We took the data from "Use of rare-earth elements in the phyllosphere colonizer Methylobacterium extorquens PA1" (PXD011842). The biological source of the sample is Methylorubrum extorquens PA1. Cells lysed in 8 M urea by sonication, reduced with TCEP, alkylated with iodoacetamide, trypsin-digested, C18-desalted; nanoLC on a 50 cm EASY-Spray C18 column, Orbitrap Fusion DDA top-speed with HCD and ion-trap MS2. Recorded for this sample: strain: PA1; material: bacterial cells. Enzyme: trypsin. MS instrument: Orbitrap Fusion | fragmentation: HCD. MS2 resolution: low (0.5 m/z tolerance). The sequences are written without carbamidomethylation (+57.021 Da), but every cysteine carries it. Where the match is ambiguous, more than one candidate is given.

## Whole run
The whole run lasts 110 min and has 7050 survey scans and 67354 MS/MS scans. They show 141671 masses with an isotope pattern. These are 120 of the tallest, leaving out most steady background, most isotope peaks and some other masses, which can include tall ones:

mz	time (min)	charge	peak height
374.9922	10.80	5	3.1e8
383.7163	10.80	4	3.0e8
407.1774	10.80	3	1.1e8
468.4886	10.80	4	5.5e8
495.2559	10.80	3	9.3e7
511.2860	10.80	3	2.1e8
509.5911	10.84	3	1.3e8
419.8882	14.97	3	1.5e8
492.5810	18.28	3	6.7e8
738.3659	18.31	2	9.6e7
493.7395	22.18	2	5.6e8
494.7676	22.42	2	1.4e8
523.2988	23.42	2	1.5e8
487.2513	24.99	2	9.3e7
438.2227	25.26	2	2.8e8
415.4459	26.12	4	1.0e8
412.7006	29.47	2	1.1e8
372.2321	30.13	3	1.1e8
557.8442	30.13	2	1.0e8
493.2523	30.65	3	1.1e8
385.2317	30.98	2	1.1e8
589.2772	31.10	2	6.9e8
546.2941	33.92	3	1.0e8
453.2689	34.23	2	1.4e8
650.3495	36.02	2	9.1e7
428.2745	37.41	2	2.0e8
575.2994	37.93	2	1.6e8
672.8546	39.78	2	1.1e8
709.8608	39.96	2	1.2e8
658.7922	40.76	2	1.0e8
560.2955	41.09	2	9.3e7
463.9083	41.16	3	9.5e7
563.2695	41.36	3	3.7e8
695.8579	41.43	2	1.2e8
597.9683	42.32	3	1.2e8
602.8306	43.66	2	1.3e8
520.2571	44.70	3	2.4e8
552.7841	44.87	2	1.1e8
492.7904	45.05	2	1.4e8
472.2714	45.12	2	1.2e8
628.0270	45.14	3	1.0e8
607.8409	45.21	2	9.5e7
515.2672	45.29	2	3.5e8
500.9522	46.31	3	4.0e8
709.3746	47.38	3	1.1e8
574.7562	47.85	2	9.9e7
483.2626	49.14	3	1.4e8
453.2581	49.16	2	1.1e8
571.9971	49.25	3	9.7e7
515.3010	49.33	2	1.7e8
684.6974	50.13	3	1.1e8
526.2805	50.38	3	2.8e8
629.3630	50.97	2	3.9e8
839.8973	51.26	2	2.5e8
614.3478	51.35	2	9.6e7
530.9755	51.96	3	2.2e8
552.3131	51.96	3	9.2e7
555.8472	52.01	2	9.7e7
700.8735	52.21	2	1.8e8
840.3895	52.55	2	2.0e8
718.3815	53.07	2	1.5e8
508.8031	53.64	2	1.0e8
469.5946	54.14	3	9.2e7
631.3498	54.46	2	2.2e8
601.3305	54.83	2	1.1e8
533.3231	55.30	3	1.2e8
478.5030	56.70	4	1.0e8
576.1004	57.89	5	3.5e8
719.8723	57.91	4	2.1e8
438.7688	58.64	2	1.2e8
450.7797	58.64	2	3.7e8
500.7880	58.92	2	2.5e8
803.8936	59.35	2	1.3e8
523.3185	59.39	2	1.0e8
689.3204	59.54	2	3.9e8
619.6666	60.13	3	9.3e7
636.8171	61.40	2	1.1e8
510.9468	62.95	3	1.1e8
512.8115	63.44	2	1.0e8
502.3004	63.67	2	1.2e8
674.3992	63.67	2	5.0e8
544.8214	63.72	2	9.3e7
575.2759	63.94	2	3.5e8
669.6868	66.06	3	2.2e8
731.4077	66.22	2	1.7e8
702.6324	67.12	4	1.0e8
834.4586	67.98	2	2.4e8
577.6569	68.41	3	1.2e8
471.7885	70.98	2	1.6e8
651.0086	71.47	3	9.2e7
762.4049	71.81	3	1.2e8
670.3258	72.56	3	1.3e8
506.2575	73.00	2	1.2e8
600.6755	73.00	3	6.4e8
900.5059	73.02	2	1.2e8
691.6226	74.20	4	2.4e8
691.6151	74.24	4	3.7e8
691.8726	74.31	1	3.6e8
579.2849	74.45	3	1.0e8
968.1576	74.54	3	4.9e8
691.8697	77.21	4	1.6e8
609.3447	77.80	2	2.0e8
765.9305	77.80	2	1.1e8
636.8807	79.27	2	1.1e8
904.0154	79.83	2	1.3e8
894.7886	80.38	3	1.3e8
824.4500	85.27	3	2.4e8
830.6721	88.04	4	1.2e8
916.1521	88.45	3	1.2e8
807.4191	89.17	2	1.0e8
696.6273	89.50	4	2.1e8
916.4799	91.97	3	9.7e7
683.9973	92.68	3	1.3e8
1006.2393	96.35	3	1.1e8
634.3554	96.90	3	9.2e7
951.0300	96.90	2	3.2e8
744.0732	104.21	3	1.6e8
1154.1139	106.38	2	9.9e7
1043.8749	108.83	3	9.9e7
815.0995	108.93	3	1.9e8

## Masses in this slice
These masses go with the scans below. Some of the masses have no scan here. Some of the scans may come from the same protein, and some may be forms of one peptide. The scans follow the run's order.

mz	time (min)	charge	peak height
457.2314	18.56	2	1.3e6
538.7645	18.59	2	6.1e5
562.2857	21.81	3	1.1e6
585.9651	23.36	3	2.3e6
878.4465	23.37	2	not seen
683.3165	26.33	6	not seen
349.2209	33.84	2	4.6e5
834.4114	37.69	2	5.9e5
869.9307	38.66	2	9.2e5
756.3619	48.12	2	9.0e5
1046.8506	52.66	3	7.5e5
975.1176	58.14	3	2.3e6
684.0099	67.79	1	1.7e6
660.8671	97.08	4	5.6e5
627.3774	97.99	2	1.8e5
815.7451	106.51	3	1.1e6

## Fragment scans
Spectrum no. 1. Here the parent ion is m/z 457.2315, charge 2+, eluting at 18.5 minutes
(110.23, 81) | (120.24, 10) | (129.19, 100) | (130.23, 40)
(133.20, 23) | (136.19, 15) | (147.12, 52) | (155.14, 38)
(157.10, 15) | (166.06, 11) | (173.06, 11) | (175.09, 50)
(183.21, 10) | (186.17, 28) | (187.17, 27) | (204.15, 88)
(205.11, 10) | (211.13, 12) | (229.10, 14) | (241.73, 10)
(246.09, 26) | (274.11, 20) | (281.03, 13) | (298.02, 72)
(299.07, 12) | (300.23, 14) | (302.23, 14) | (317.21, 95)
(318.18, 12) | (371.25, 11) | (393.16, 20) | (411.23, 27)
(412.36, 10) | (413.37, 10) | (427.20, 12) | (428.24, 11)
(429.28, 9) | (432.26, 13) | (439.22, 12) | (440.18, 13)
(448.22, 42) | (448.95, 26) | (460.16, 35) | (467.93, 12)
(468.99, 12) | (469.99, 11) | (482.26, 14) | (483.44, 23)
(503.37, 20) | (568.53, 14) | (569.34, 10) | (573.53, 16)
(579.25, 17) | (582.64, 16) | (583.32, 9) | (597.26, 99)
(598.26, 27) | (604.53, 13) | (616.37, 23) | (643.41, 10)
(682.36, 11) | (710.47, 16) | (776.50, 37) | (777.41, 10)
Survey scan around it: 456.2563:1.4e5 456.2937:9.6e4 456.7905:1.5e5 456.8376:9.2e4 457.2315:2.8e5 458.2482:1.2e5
Sequence: HCIADIGK 99%
Fragment annotation: y1-H2O = 129.19, b5 = 597.26, y3 = 317.21, y2 = 204.15, b2 = 298.02, y1 = 147.12, parent-H2O++ = 448.22, y7 = 776.50, y2-H2O = 186.17, b5 13C = 598.26, b3 = 411.23, y6 = 616.37, b3-H2O = 393.16, y5 = 503.37, b5-H2O = 579.25, b4 = 482.26, y4 = 432.26, b3 13C = 412.36, y7 13C = 777.41

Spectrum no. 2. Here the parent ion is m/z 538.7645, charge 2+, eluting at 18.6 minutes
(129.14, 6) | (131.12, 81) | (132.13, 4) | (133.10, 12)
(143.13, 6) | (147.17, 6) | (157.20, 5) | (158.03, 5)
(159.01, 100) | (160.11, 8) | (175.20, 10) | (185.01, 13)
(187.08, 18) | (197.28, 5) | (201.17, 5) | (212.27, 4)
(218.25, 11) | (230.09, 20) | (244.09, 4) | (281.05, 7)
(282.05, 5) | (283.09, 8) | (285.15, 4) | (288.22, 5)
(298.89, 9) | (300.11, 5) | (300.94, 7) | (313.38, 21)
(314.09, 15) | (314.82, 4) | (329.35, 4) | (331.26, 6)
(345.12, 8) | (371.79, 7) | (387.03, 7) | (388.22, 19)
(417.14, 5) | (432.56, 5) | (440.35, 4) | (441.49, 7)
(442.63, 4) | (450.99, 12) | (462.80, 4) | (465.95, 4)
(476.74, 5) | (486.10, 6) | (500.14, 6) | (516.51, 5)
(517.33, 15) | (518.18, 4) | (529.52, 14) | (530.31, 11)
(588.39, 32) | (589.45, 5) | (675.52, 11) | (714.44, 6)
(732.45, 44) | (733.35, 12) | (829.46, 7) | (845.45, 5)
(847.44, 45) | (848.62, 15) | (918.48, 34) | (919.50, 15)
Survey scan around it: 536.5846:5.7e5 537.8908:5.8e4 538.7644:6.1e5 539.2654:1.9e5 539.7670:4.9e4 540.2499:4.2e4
Sequence: SAADGSAEGLAK 99%
Fragment annotation: b2 = 159.01, a2 = 131.12, y9 = 847.44, y8 = 732.45, y10 = 918.48, y6 = 588.39, b3 = 230.09, y4 = 388.22, y10 13C = 919.50, y5 = 517.33, y9 13C = 848.62, y10-H2O++ = 450.99, y8 13C = 733.35, y2 = 218.25, y7 = 675.52, b4 = 345.12, y9-H2O = 829.46, y3 = 331.26, y1 = 147.17, y8-H2O = 714.44, y1-H2O = 129.14, y6 13C = 589.45, y2-NH3 = 201.17, y5 13C = 518.18, b3-H2O = 212.27

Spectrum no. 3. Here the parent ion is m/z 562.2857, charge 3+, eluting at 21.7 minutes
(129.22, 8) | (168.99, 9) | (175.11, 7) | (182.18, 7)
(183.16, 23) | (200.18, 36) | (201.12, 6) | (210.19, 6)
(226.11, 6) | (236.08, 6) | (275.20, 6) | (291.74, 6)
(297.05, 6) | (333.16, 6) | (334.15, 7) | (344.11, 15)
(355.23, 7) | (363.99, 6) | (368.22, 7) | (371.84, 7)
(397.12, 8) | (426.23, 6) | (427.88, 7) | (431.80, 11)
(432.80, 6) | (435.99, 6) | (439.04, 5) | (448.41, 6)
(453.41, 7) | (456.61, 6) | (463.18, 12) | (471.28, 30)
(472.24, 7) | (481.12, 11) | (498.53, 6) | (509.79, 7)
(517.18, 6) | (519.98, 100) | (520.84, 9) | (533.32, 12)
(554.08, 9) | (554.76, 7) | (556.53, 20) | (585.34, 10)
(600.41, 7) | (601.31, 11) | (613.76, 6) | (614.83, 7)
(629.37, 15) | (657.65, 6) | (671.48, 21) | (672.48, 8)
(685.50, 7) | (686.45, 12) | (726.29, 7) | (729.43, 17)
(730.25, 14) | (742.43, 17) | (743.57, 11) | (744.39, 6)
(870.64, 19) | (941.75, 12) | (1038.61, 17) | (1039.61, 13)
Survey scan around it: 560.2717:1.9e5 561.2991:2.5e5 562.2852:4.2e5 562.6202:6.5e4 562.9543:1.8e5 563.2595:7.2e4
Sequence: QVSGSGMPAGAAAEPAKR 99%
Fragment annotation: y11++ = 519.98, a2 = 200.18, y4 or y10++ = 471.28, y6 = 671.48, parent-H2O+++ = 556.53, y9 = 870.64, y7 = 742.43, y11 = 1038.61, y16++ = 729.43, b7-H2O = 629.37, y11 13C = 1039.61, y10 = 941.75, b11-H2O++ or y10-NH3++ = 463.18, y12++ = 585.34, y6 13C = 672.48, y7++ = 371.84, b4-NH3 = 355.23, y5 = 600.41, y1 = 175.11, y4-H2O = 453.41, b8-H2O = 726.29, y14++ = 657.65, y9++ = 435.99, b2-H2O = 210.19

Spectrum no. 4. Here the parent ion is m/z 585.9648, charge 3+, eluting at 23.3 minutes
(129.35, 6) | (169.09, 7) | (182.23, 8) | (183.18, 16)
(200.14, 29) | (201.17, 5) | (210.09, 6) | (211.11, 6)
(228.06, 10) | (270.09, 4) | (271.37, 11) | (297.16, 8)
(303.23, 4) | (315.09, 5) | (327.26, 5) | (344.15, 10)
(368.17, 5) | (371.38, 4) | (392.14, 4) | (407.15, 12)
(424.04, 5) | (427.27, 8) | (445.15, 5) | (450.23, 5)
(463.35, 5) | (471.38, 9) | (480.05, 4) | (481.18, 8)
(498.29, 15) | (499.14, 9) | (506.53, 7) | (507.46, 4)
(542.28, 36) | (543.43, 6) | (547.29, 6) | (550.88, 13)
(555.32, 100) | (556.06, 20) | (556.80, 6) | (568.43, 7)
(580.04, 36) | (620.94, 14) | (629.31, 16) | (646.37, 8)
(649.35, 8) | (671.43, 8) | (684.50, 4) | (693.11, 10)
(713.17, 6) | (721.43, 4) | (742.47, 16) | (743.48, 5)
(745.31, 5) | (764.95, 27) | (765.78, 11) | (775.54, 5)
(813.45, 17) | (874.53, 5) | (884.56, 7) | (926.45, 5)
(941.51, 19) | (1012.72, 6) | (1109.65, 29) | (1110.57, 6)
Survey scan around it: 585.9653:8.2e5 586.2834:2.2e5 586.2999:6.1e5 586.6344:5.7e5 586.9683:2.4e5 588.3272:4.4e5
Relative to scan 3, this peptide measures about 71.04 Da heavier. Shifted by that mass, divided by the ion's charge: that scan's y5 to 671.43 (y6 here), y6 to 742.47 (y7 here), y7 to 813.45 (y8 here), y7++ to 407.15 (y8++ here), y9 to 941.51 (y10 here).
Sequence: QVSGSGMPAGAAAEPAKRA 99%
Fragment annotation: y12++ = 555.32, parent-H2O+++ = 580.04, y5 = 542.28, y12 = 1109.65, a2 = 200.14, y17++ = 764.95, y10 = 941.51, y8 = 813.45, y7 = 742.47, b7-H2O = 629.31, y13++ = 620.94, y8++ = 407.15, y15++ = 693.11, b2 = 228.06, a4 = 344.15, y10++ = 471.38, b3-H2O = 297.16, y6 = 671.43, y14++ = 649.35, y9 = 884.56, y12 13C = 1110.57, b2-NH3 = 211.11, b2-H2O = 210.09, y11 = 1012.72, y7 13C = 743.48, y4 = 445.15, b3 = 315.09, y16++ = 721.43

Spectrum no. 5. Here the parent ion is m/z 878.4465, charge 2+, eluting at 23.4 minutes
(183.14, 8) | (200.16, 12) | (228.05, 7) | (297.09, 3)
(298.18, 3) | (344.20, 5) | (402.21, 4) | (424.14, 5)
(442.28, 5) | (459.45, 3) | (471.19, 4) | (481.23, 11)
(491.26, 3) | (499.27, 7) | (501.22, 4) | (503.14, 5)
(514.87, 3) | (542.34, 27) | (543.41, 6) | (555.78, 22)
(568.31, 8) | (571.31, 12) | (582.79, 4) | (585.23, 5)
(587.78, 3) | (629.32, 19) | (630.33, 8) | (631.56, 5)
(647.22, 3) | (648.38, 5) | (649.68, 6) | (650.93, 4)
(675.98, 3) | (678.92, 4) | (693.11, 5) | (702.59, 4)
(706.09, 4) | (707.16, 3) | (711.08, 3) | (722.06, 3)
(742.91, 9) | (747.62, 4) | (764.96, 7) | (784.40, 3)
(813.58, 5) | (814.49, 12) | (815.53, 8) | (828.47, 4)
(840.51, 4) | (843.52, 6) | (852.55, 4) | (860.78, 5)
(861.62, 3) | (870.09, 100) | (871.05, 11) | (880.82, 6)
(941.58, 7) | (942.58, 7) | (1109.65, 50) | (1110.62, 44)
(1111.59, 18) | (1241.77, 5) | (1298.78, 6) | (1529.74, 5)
The same neutral mass as scan 4, at another charge and at about the same time. The peaks in common include scan 4's y5, y8, y10, y12, y12++, y15++ and y17++.
Sequence: QVSGSGMPAGAAAEPAKRA 98%
Fragment annotation: y12 = 1109.65, y12 13C = 1110.62, y5 = 542.34, y12++ = 555.78, b7-H2O = 629.32, a2 = 200.16, y18++ = 814.49, y10 = 941.58, y17++ = 764.96, b6-NH3 = 499.27, y5 13C = 543.41, y8 = 813.58, b5-NH3 = 442.28, y15++ = 693.11, a4 = 344.20, b7 = 647.22, b3-NH3 = 298.18, b3-H2O = 297.09, b5 = 459.45

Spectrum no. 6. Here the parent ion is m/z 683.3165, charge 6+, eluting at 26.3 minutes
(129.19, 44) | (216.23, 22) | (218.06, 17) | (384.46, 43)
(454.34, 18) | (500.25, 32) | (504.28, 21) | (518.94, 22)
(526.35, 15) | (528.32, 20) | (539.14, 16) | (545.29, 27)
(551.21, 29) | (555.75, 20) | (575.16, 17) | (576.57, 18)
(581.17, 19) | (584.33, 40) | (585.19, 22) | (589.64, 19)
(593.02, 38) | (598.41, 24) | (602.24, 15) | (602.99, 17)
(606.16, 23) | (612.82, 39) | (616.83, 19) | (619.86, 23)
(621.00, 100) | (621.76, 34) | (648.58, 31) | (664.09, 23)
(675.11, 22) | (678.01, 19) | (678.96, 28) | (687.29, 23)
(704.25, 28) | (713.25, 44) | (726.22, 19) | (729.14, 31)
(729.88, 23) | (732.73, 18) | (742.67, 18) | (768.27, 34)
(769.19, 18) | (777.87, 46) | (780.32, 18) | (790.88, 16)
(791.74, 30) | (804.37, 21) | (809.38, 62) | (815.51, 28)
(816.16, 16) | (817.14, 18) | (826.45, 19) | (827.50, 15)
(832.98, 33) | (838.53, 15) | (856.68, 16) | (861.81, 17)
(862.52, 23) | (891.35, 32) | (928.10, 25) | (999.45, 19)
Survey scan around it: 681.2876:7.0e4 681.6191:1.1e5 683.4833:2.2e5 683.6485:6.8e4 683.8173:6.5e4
Sequence: none found

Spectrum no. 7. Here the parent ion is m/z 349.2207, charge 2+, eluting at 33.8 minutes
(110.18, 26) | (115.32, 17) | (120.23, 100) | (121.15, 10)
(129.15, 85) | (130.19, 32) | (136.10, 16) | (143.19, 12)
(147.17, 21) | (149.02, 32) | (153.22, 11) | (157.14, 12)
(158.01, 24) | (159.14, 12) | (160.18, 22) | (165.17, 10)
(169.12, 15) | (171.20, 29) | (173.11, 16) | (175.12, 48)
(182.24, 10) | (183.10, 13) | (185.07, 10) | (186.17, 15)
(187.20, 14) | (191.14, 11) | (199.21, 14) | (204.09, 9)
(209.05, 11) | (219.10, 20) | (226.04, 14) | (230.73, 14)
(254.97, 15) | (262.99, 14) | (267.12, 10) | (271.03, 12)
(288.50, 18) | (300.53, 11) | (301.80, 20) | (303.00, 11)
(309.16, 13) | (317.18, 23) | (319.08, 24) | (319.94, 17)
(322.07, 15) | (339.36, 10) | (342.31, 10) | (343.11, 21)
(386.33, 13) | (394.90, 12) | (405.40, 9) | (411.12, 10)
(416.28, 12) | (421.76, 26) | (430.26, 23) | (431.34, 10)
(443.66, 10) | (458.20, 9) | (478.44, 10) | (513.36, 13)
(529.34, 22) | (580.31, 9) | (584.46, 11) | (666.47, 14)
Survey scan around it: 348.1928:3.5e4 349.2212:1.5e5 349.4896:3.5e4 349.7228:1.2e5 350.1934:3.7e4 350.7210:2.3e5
Sequence: none found

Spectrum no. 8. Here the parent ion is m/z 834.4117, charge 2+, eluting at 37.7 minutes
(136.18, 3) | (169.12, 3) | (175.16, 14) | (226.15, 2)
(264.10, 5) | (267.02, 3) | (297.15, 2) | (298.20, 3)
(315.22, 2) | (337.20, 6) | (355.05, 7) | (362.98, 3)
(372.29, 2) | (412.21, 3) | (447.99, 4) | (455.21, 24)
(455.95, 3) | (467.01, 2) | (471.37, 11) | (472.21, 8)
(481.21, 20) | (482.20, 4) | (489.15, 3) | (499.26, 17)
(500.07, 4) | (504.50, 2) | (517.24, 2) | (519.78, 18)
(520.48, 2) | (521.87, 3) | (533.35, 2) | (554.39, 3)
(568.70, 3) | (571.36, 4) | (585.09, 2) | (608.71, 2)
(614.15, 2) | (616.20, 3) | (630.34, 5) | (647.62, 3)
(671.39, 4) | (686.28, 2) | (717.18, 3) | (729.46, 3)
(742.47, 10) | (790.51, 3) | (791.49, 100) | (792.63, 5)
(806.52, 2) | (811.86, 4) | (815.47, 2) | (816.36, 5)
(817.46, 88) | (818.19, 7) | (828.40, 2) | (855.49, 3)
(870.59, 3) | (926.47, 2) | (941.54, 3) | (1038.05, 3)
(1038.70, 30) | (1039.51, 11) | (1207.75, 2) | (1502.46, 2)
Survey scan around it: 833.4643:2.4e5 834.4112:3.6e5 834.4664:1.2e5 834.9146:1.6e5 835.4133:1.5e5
Against scan 3, the neutral mass is about 17.03 Da lighter. The peaks in common include scan 3's y1, y6, y7, y9, y10, y11, y11++ and y16++.
Sequence: (-17.03)-QVSGSGMPAGAAAEPAKR 99%
Fragment annotation: y11 = 1038.70, b6-H2O = 481.21, y11++ = 519.78, b6 = 499.26, y1 = 175.16, y4 = 471.37, y11 13C = 1039.51, y7 = 742.47, b4-H2O = 337.20, b7 = 630.34, b6 13C = 500.07, y6 = 671.39, b3 = 298.20, y9 = 870.59, b10 = 855.49, y10 = 941.54, y16++ = 729.46, b11 = 926.47

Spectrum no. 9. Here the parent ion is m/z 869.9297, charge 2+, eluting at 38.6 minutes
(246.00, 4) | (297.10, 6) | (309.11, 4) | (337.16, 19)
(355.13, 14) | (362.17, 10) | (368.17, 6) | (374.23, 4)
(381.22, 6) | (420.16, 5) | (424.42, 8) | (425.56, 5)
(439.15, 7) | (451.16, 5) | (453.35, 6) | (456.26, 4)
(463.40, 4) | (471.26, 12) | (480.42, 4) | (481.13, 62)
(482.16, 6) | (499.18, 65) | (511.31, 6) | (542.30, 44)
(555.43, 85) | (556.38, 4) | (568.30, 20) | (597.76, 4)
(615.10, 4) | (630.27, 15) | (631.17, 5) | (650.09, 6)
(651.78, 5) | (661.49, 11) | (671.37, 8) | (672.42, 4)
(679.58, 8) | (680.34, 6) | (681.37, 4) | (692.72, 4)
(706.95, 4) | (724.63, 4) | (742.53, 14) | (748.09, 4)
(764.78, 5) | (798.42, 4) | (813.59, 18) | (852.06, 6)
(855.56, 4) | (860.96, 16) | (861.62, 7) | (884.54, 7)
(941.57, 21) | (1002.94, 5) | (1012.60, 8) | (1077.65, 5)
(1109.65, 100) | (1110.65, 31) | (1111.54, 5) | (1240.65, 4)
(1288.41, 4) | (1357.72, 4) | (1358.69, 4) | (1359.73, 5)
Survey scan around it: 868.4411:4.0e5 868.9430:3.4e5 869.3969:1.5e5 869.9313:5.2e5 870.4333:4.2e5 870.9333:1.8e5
Against scan 4, this peptide measures about 17.03 Da lighter. Shared peaks include that scan's y6, y7, y8, y9, y10, y11, y12 and y12++.
Sequence: (-17.03)-QVSGSGMPAGAAAEPAKRA 99%
Fragment annotation: y12 = 1109.65, y12++ = 555.43, b6 = 499.18, b6-H2O = 481.13, y5 = 542.30, y12 13C = 1110.65, y10 = 941.57, b4-H2O = 337.16, y8 = 813.59, parent-H2O++ = 860.96, b7 = 630.27, y7 = 742.53, b4 = 355.13, a6 or y10++ = 471.26, b5-H2O = 424.42, y11 = 1012.60, y6 = 671.37, y9 = 884.54, b7 13C = 631.17, y6 13C = 672.42, y13 = 1240.65, b9 = 798.42, y3 = 374.23, b10 = 855.56, y2 = 246.00

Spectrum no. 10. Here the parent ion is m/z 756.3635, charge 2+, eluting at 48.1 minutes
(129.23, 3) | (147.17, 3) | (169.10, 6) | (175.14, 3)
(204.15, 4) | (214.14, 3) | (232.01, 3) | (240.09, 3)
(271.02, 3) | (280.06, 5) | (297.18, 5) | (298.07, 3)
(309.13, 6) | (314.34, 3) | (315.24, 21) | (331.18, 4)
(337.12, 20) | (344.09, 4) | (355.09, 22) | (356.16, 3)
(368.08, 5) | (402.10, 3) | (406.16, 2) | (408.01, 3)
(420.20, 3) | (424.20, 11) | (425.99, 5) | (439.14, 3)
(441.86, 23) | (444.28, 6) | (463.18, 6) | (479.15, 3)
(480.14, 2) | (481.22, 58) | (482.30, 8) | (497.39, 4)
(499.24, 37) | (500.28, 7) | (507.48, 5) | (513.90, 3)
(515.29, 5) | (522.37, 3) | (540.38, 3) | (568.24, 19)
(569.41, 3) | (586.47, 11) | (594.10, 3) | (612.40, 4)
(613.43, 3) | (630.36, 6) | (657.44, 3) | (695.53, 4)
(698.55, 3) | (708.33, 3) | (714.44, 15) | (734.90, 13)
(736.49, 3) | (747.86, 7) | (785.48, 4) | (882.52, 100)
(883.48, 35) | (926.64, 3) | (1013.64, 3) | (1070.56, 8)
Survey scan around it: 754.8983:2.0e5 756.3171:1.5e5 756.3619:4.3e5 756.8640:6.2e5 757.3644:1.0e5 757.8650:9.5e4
Compared with scan 8, this peptide measures about 156.10 Da lighter. The peaks in common include scan 8's b6 and b7. Moved by the same mass: that scan's y4 to 315.24 (y3 here), y6 to 515.29 (y5 here), y7 to 586.47 (y6 here), y9 to 714.44 (y8 here), y10 to 785.48 (y9 here).
Sequence: (-17.03)-QVSGSGMPAGAAAEPAK 99%
Fragment annotation: y10 = 882.52, b6-H2O = 481.22, b6 = 499.24, y10 13C = 883.48, y10++ = 441.86, b4 = 355.09, y3 = 315.24, b4-H2O = 337.12, y6-H2O = 568.24, y8 = 714.44, b5-H2O = 424.20, y6 = 586.47, y12 = 1070.56, b6 13C = 500.28, b7 = 630.36, y4 = 444.28, y5 = 515.29, y3-H2O = 297.18, y9 = 785.48, y5-H2O = 497.39, b7-H2O = 612.40, y1 = 147.17, y11 = 1013.64, y7 = 657.44, b4 13C = 356.16

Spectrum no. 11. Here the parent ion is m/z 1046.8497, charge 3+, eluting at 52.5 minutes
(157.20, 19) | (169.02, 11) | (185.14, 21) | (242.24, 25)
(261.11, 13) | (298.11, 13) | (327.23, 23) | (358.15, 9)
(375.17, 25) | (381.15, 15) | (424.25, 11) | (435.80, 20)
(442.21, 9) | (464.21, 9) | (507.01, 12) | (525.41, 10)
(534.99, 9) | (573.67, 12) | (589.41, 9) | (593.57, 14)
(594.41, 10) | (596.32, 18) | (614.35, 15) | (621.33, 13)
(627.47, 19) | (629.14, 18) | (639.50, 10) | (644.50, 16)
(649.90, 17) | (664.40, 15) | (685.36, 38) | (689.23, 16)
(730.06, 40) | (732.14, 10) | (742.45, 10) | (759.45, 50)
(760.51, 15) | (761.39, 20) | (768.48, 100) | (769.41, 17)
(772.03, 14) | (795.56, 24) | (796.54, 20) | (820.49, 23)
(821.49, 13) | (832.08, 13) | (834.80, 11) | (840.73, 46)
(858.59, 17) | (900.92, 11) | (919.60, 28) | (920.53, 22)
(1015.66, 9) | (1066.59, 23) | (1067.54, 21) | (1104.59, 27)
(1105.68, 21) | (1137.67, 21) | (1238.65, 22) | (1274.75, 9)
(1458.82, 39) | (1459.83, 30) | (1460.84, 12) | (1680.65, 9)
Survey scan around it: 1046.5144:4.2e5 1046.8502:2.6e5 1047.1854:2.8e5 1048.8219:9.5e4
Sequence: unidentified

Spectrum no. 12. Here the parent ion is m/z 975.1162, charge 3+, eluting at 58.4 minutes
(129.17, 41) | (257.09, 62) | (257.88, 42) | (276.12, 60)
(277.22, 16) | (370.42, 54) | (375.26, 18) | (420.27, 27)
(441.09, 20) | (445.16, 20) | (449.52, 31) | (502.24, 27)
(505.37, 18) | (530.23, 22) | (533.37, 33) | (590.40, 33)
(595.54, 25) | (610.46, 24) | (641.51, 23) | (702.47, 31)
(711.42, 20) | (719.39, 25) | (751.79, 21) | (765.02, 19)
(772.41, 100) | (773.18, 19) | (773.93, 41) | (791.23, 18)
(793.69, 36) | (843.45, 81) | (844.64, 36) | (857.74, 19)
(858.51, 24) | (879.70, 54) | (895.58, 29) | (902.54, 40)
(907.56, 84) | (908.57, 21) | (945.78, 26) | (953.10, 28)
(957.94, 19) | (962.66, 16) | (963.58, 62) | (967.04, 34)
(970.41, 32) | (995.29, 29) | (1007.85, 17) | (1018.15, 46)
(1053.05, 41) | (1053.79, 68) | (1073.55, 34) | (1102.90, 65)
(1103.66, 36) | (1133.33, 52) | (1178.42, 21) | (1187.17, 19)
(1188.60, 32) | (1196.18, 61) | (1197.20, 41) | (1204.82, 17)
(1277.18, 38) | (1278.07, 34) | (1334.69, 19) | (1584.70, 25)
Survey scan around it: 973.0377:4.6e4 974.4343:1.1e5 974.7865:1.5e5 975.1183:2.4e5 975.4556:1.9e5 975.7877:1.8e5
Sequence: no peptide assigned

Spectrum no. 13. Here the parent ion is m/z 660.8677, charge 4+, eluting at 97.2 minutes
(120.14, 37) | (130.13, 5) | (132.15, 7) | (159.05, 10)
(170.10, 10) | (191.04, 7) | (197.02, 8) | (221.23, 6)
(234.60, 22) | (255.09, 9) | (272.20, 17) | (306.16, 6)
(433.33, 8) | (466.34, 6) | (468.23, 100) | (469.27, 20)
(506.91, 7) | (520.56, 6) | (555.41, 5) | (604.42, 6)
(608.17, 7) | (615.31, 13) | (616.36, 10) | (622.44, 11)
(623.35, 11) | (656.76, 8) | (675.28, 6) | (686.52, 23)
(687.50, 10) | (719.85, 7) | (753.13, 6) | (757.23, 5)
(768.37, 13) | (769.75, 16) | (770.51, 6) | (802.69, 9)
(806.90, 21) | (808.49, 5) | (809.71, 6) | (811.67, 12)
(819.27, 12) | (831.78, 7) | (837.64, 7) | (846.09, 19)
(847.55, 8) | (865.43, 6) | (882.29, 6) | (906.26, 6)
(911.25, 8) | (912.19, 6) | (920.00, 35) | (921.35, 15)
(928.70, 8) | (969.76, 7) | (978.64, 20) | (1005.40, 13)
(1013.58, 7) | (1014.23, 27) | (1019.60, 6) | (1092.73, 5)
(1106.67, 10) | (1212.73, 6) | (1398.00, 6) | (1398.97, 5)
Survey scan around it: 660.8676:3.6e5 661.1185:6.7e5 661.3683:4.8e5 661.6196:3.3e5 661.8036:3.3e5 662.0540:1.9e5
Sequence: WFESRLPLVGLVHSSFVAFPVPR 99%
Fragment annotation: y4 = 468.23, F immonium = 120.14, y6 = 686.52, y4++ = 234.60, y15++ = 806.90, y4 13C = 469.27, b15-H2O++ = 846.09, y2 = 272.20, y21+++ = 769.75, y5 = 615.31, b13++ or y7-NH3 = 768.37, b14++ = 811.67, b6 = 819.27, y11++ = 622.44, y10 = 1106.67, W immonium = 159.05, y6 13C = 687.50, b14-H2O++ = 802.69, y2-NH3 = 255.09, b16++ = 928.70, y17+++ = 608.17, b18++ = 1013.58, b12 = 1398.00, y9 = 1019.60, a2 = 306.16, b12 13C = 1398.97, y14++ = 757.23

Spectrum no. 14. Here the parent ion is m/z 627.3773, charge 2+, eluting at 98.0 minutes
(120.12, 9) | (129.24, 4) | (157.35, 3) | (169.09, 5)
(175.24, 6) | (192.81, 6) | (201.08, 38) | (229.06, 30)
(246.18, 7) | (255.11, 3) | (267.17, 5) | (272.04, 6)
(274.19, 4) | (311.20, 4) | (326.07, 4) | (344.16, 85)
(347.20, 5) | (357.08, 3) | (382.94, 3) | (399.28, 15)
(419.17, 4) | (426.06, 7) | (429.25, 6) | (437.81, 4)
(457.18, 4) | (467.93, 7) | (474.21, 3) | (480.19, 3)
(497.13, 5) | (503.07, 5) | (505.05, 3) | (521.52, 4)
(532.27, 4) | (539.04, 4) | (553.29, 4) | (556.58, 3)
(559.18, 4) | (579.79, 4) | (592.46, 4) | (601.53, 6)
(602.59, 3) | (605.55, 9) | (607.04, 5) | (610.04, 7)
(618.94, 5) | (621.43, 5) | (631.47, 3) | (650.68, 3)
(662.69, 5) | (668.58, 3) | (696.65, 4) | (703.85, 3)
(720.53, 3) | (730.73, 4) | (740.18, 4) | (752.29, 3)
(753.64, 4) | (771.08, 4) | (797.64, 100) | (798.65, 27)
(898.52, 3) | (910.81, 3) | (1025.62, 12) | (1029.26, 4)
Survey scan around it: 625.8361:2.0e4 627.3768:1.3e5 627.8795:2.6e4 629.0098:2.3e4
Sequence: DLDIPVTLLVR 99%
Fragment annotation: y7 = 797.64, b3 = 344.16, a2 = 201.08, b2 = 229.06, y7 13C = 798.65, y7++ = 399.28, y9 = 1025.62, y5 = 601.53, a4 = 429.25, y1 = 175.24, y2 = 274.19, b3-H2O = 326.07, b4 = 457.18, y8 = 910.81, y5 13C = 602.59

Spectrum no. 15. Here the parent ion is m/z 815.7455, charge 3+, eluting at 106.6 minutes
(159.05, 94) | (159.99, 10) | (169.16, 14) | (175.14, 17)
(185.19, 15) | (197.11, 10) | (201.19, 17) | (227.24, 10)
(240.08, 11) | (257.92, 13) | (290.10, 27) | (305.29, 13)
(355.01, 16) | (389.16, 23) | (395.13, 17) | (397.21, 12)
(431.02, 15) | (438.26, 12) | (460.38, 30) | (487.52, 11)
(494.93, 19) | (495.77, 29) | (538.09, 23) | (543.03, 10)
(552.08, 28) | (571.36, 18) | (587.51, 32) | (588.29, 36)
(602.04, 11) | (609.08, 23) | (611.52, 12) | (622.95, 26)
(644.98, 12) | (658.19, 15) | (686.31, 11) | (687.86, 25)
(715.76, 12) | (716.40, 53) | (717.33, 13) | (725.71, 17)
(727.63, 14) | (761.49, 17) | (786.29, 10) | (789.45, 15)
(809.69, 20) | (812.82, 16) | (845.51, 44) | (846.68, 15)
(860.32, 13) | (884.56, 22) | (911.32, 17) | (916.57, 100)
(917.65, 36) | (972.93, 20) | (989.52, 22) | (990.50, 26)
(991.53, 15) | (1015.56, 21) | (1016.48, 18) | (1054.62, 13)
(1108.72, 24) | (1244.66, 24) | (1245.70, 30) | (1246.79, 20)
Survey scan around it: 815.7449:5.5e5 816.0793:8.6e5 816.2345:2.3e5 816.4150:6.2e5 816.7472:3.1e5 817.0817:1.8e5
Sequence: RDFAEGLAELAAWVAEQQAVDR 99%
Fragment annotation: y8 = 916.57, W immonium = 159.05, y6 = 716.40, y7 = 845.51, y5 = 588.29, y8 13C = 917.65, b11++ = 587.51, y4 = 460.38, b10++ = 552.08, y2 = 290.10, b12++ = 622.95, b12 = 1244.66, y3 = 389.16, b9 = 989.52, y9 = 1015.56, y5-NH3 = 571.36, y1 = 175.14, b8++ = 431.02, y7 13C = 846.68, b7 = 789.45, y6 13C = 717.33, b8 = 860.32, b13++ = 715.76

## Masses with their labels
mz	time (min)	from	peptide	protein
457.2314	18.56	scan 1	HCIADIGK	Nucleoside-diphosphate-sugar epimerase (A0A1S1P1E0)
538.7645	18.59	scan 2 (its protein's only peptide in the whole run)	SAADGSAEGLAK	NUDIX hydrolase (A0AAX3WD44) (rests on one peptide)
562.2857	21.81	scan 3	QVSGSGMPAGAAAEPAKR	Cytochrome b (A0A1S1P505)
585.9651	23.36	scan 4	QVSGSGMPAGAAAEPAKRA	Cytochrome b (A0A1S1P505)
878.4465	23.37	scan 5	QVSGSGMPAGAAAEPAKRA	Cytochrome b (A0A1S1P505)
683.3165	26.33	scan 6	unlabelled	-
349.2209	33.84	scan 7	unlabelled	-
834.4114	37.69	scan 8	(-17.03)-QVSGSGMPAGAAAEPAKR	Cytochrome b (A0A1S1P505)
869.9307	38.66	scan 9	(-17.03)-QVSGSGMPAGAAAEPAKRA	Cytochrome b (A0A1S1P505)
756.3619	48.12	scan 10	(-17.03)-QVSGSGMPAGAAAEPAK	Cytochrome b (A0A1S1P505)
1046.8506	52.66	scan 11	unlabelled	-
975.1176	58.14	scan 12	unlabelled	-
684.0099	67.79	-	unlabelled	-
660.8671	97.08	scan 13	WFESRLPLVGLVHSSFVAFPVPR	Cytochrome b (A0A1S1P505)
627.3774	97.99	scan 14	DLDIPVTLLVR	FAD-dependent oxidoreductase (A0AAX3WCD9)
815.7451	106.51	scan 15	RDFAEGLAELAAWVAEQQAVDR	Nucleoside-diphosphate-sugar epimerase (A0A1S1P1E0)

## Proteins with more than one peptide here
- Scans 1 and 15: 2 peptides of Nucleoside-diphosphate-sugar epimerase (BK022_22395, A0A1S1P1E0, Methylorubrum extorquens). These scans cover residues 316-323 and 334-355 of its 370 residues.
- Scans 3, 4, 5, 8, 9, 10 and 13: 4 peptides of Cytochrome b (BK022_01660, A0A1S1P505, Methylorubrum extorquens). These scans cover residues 19-41 and 412-430 of its 430 residues.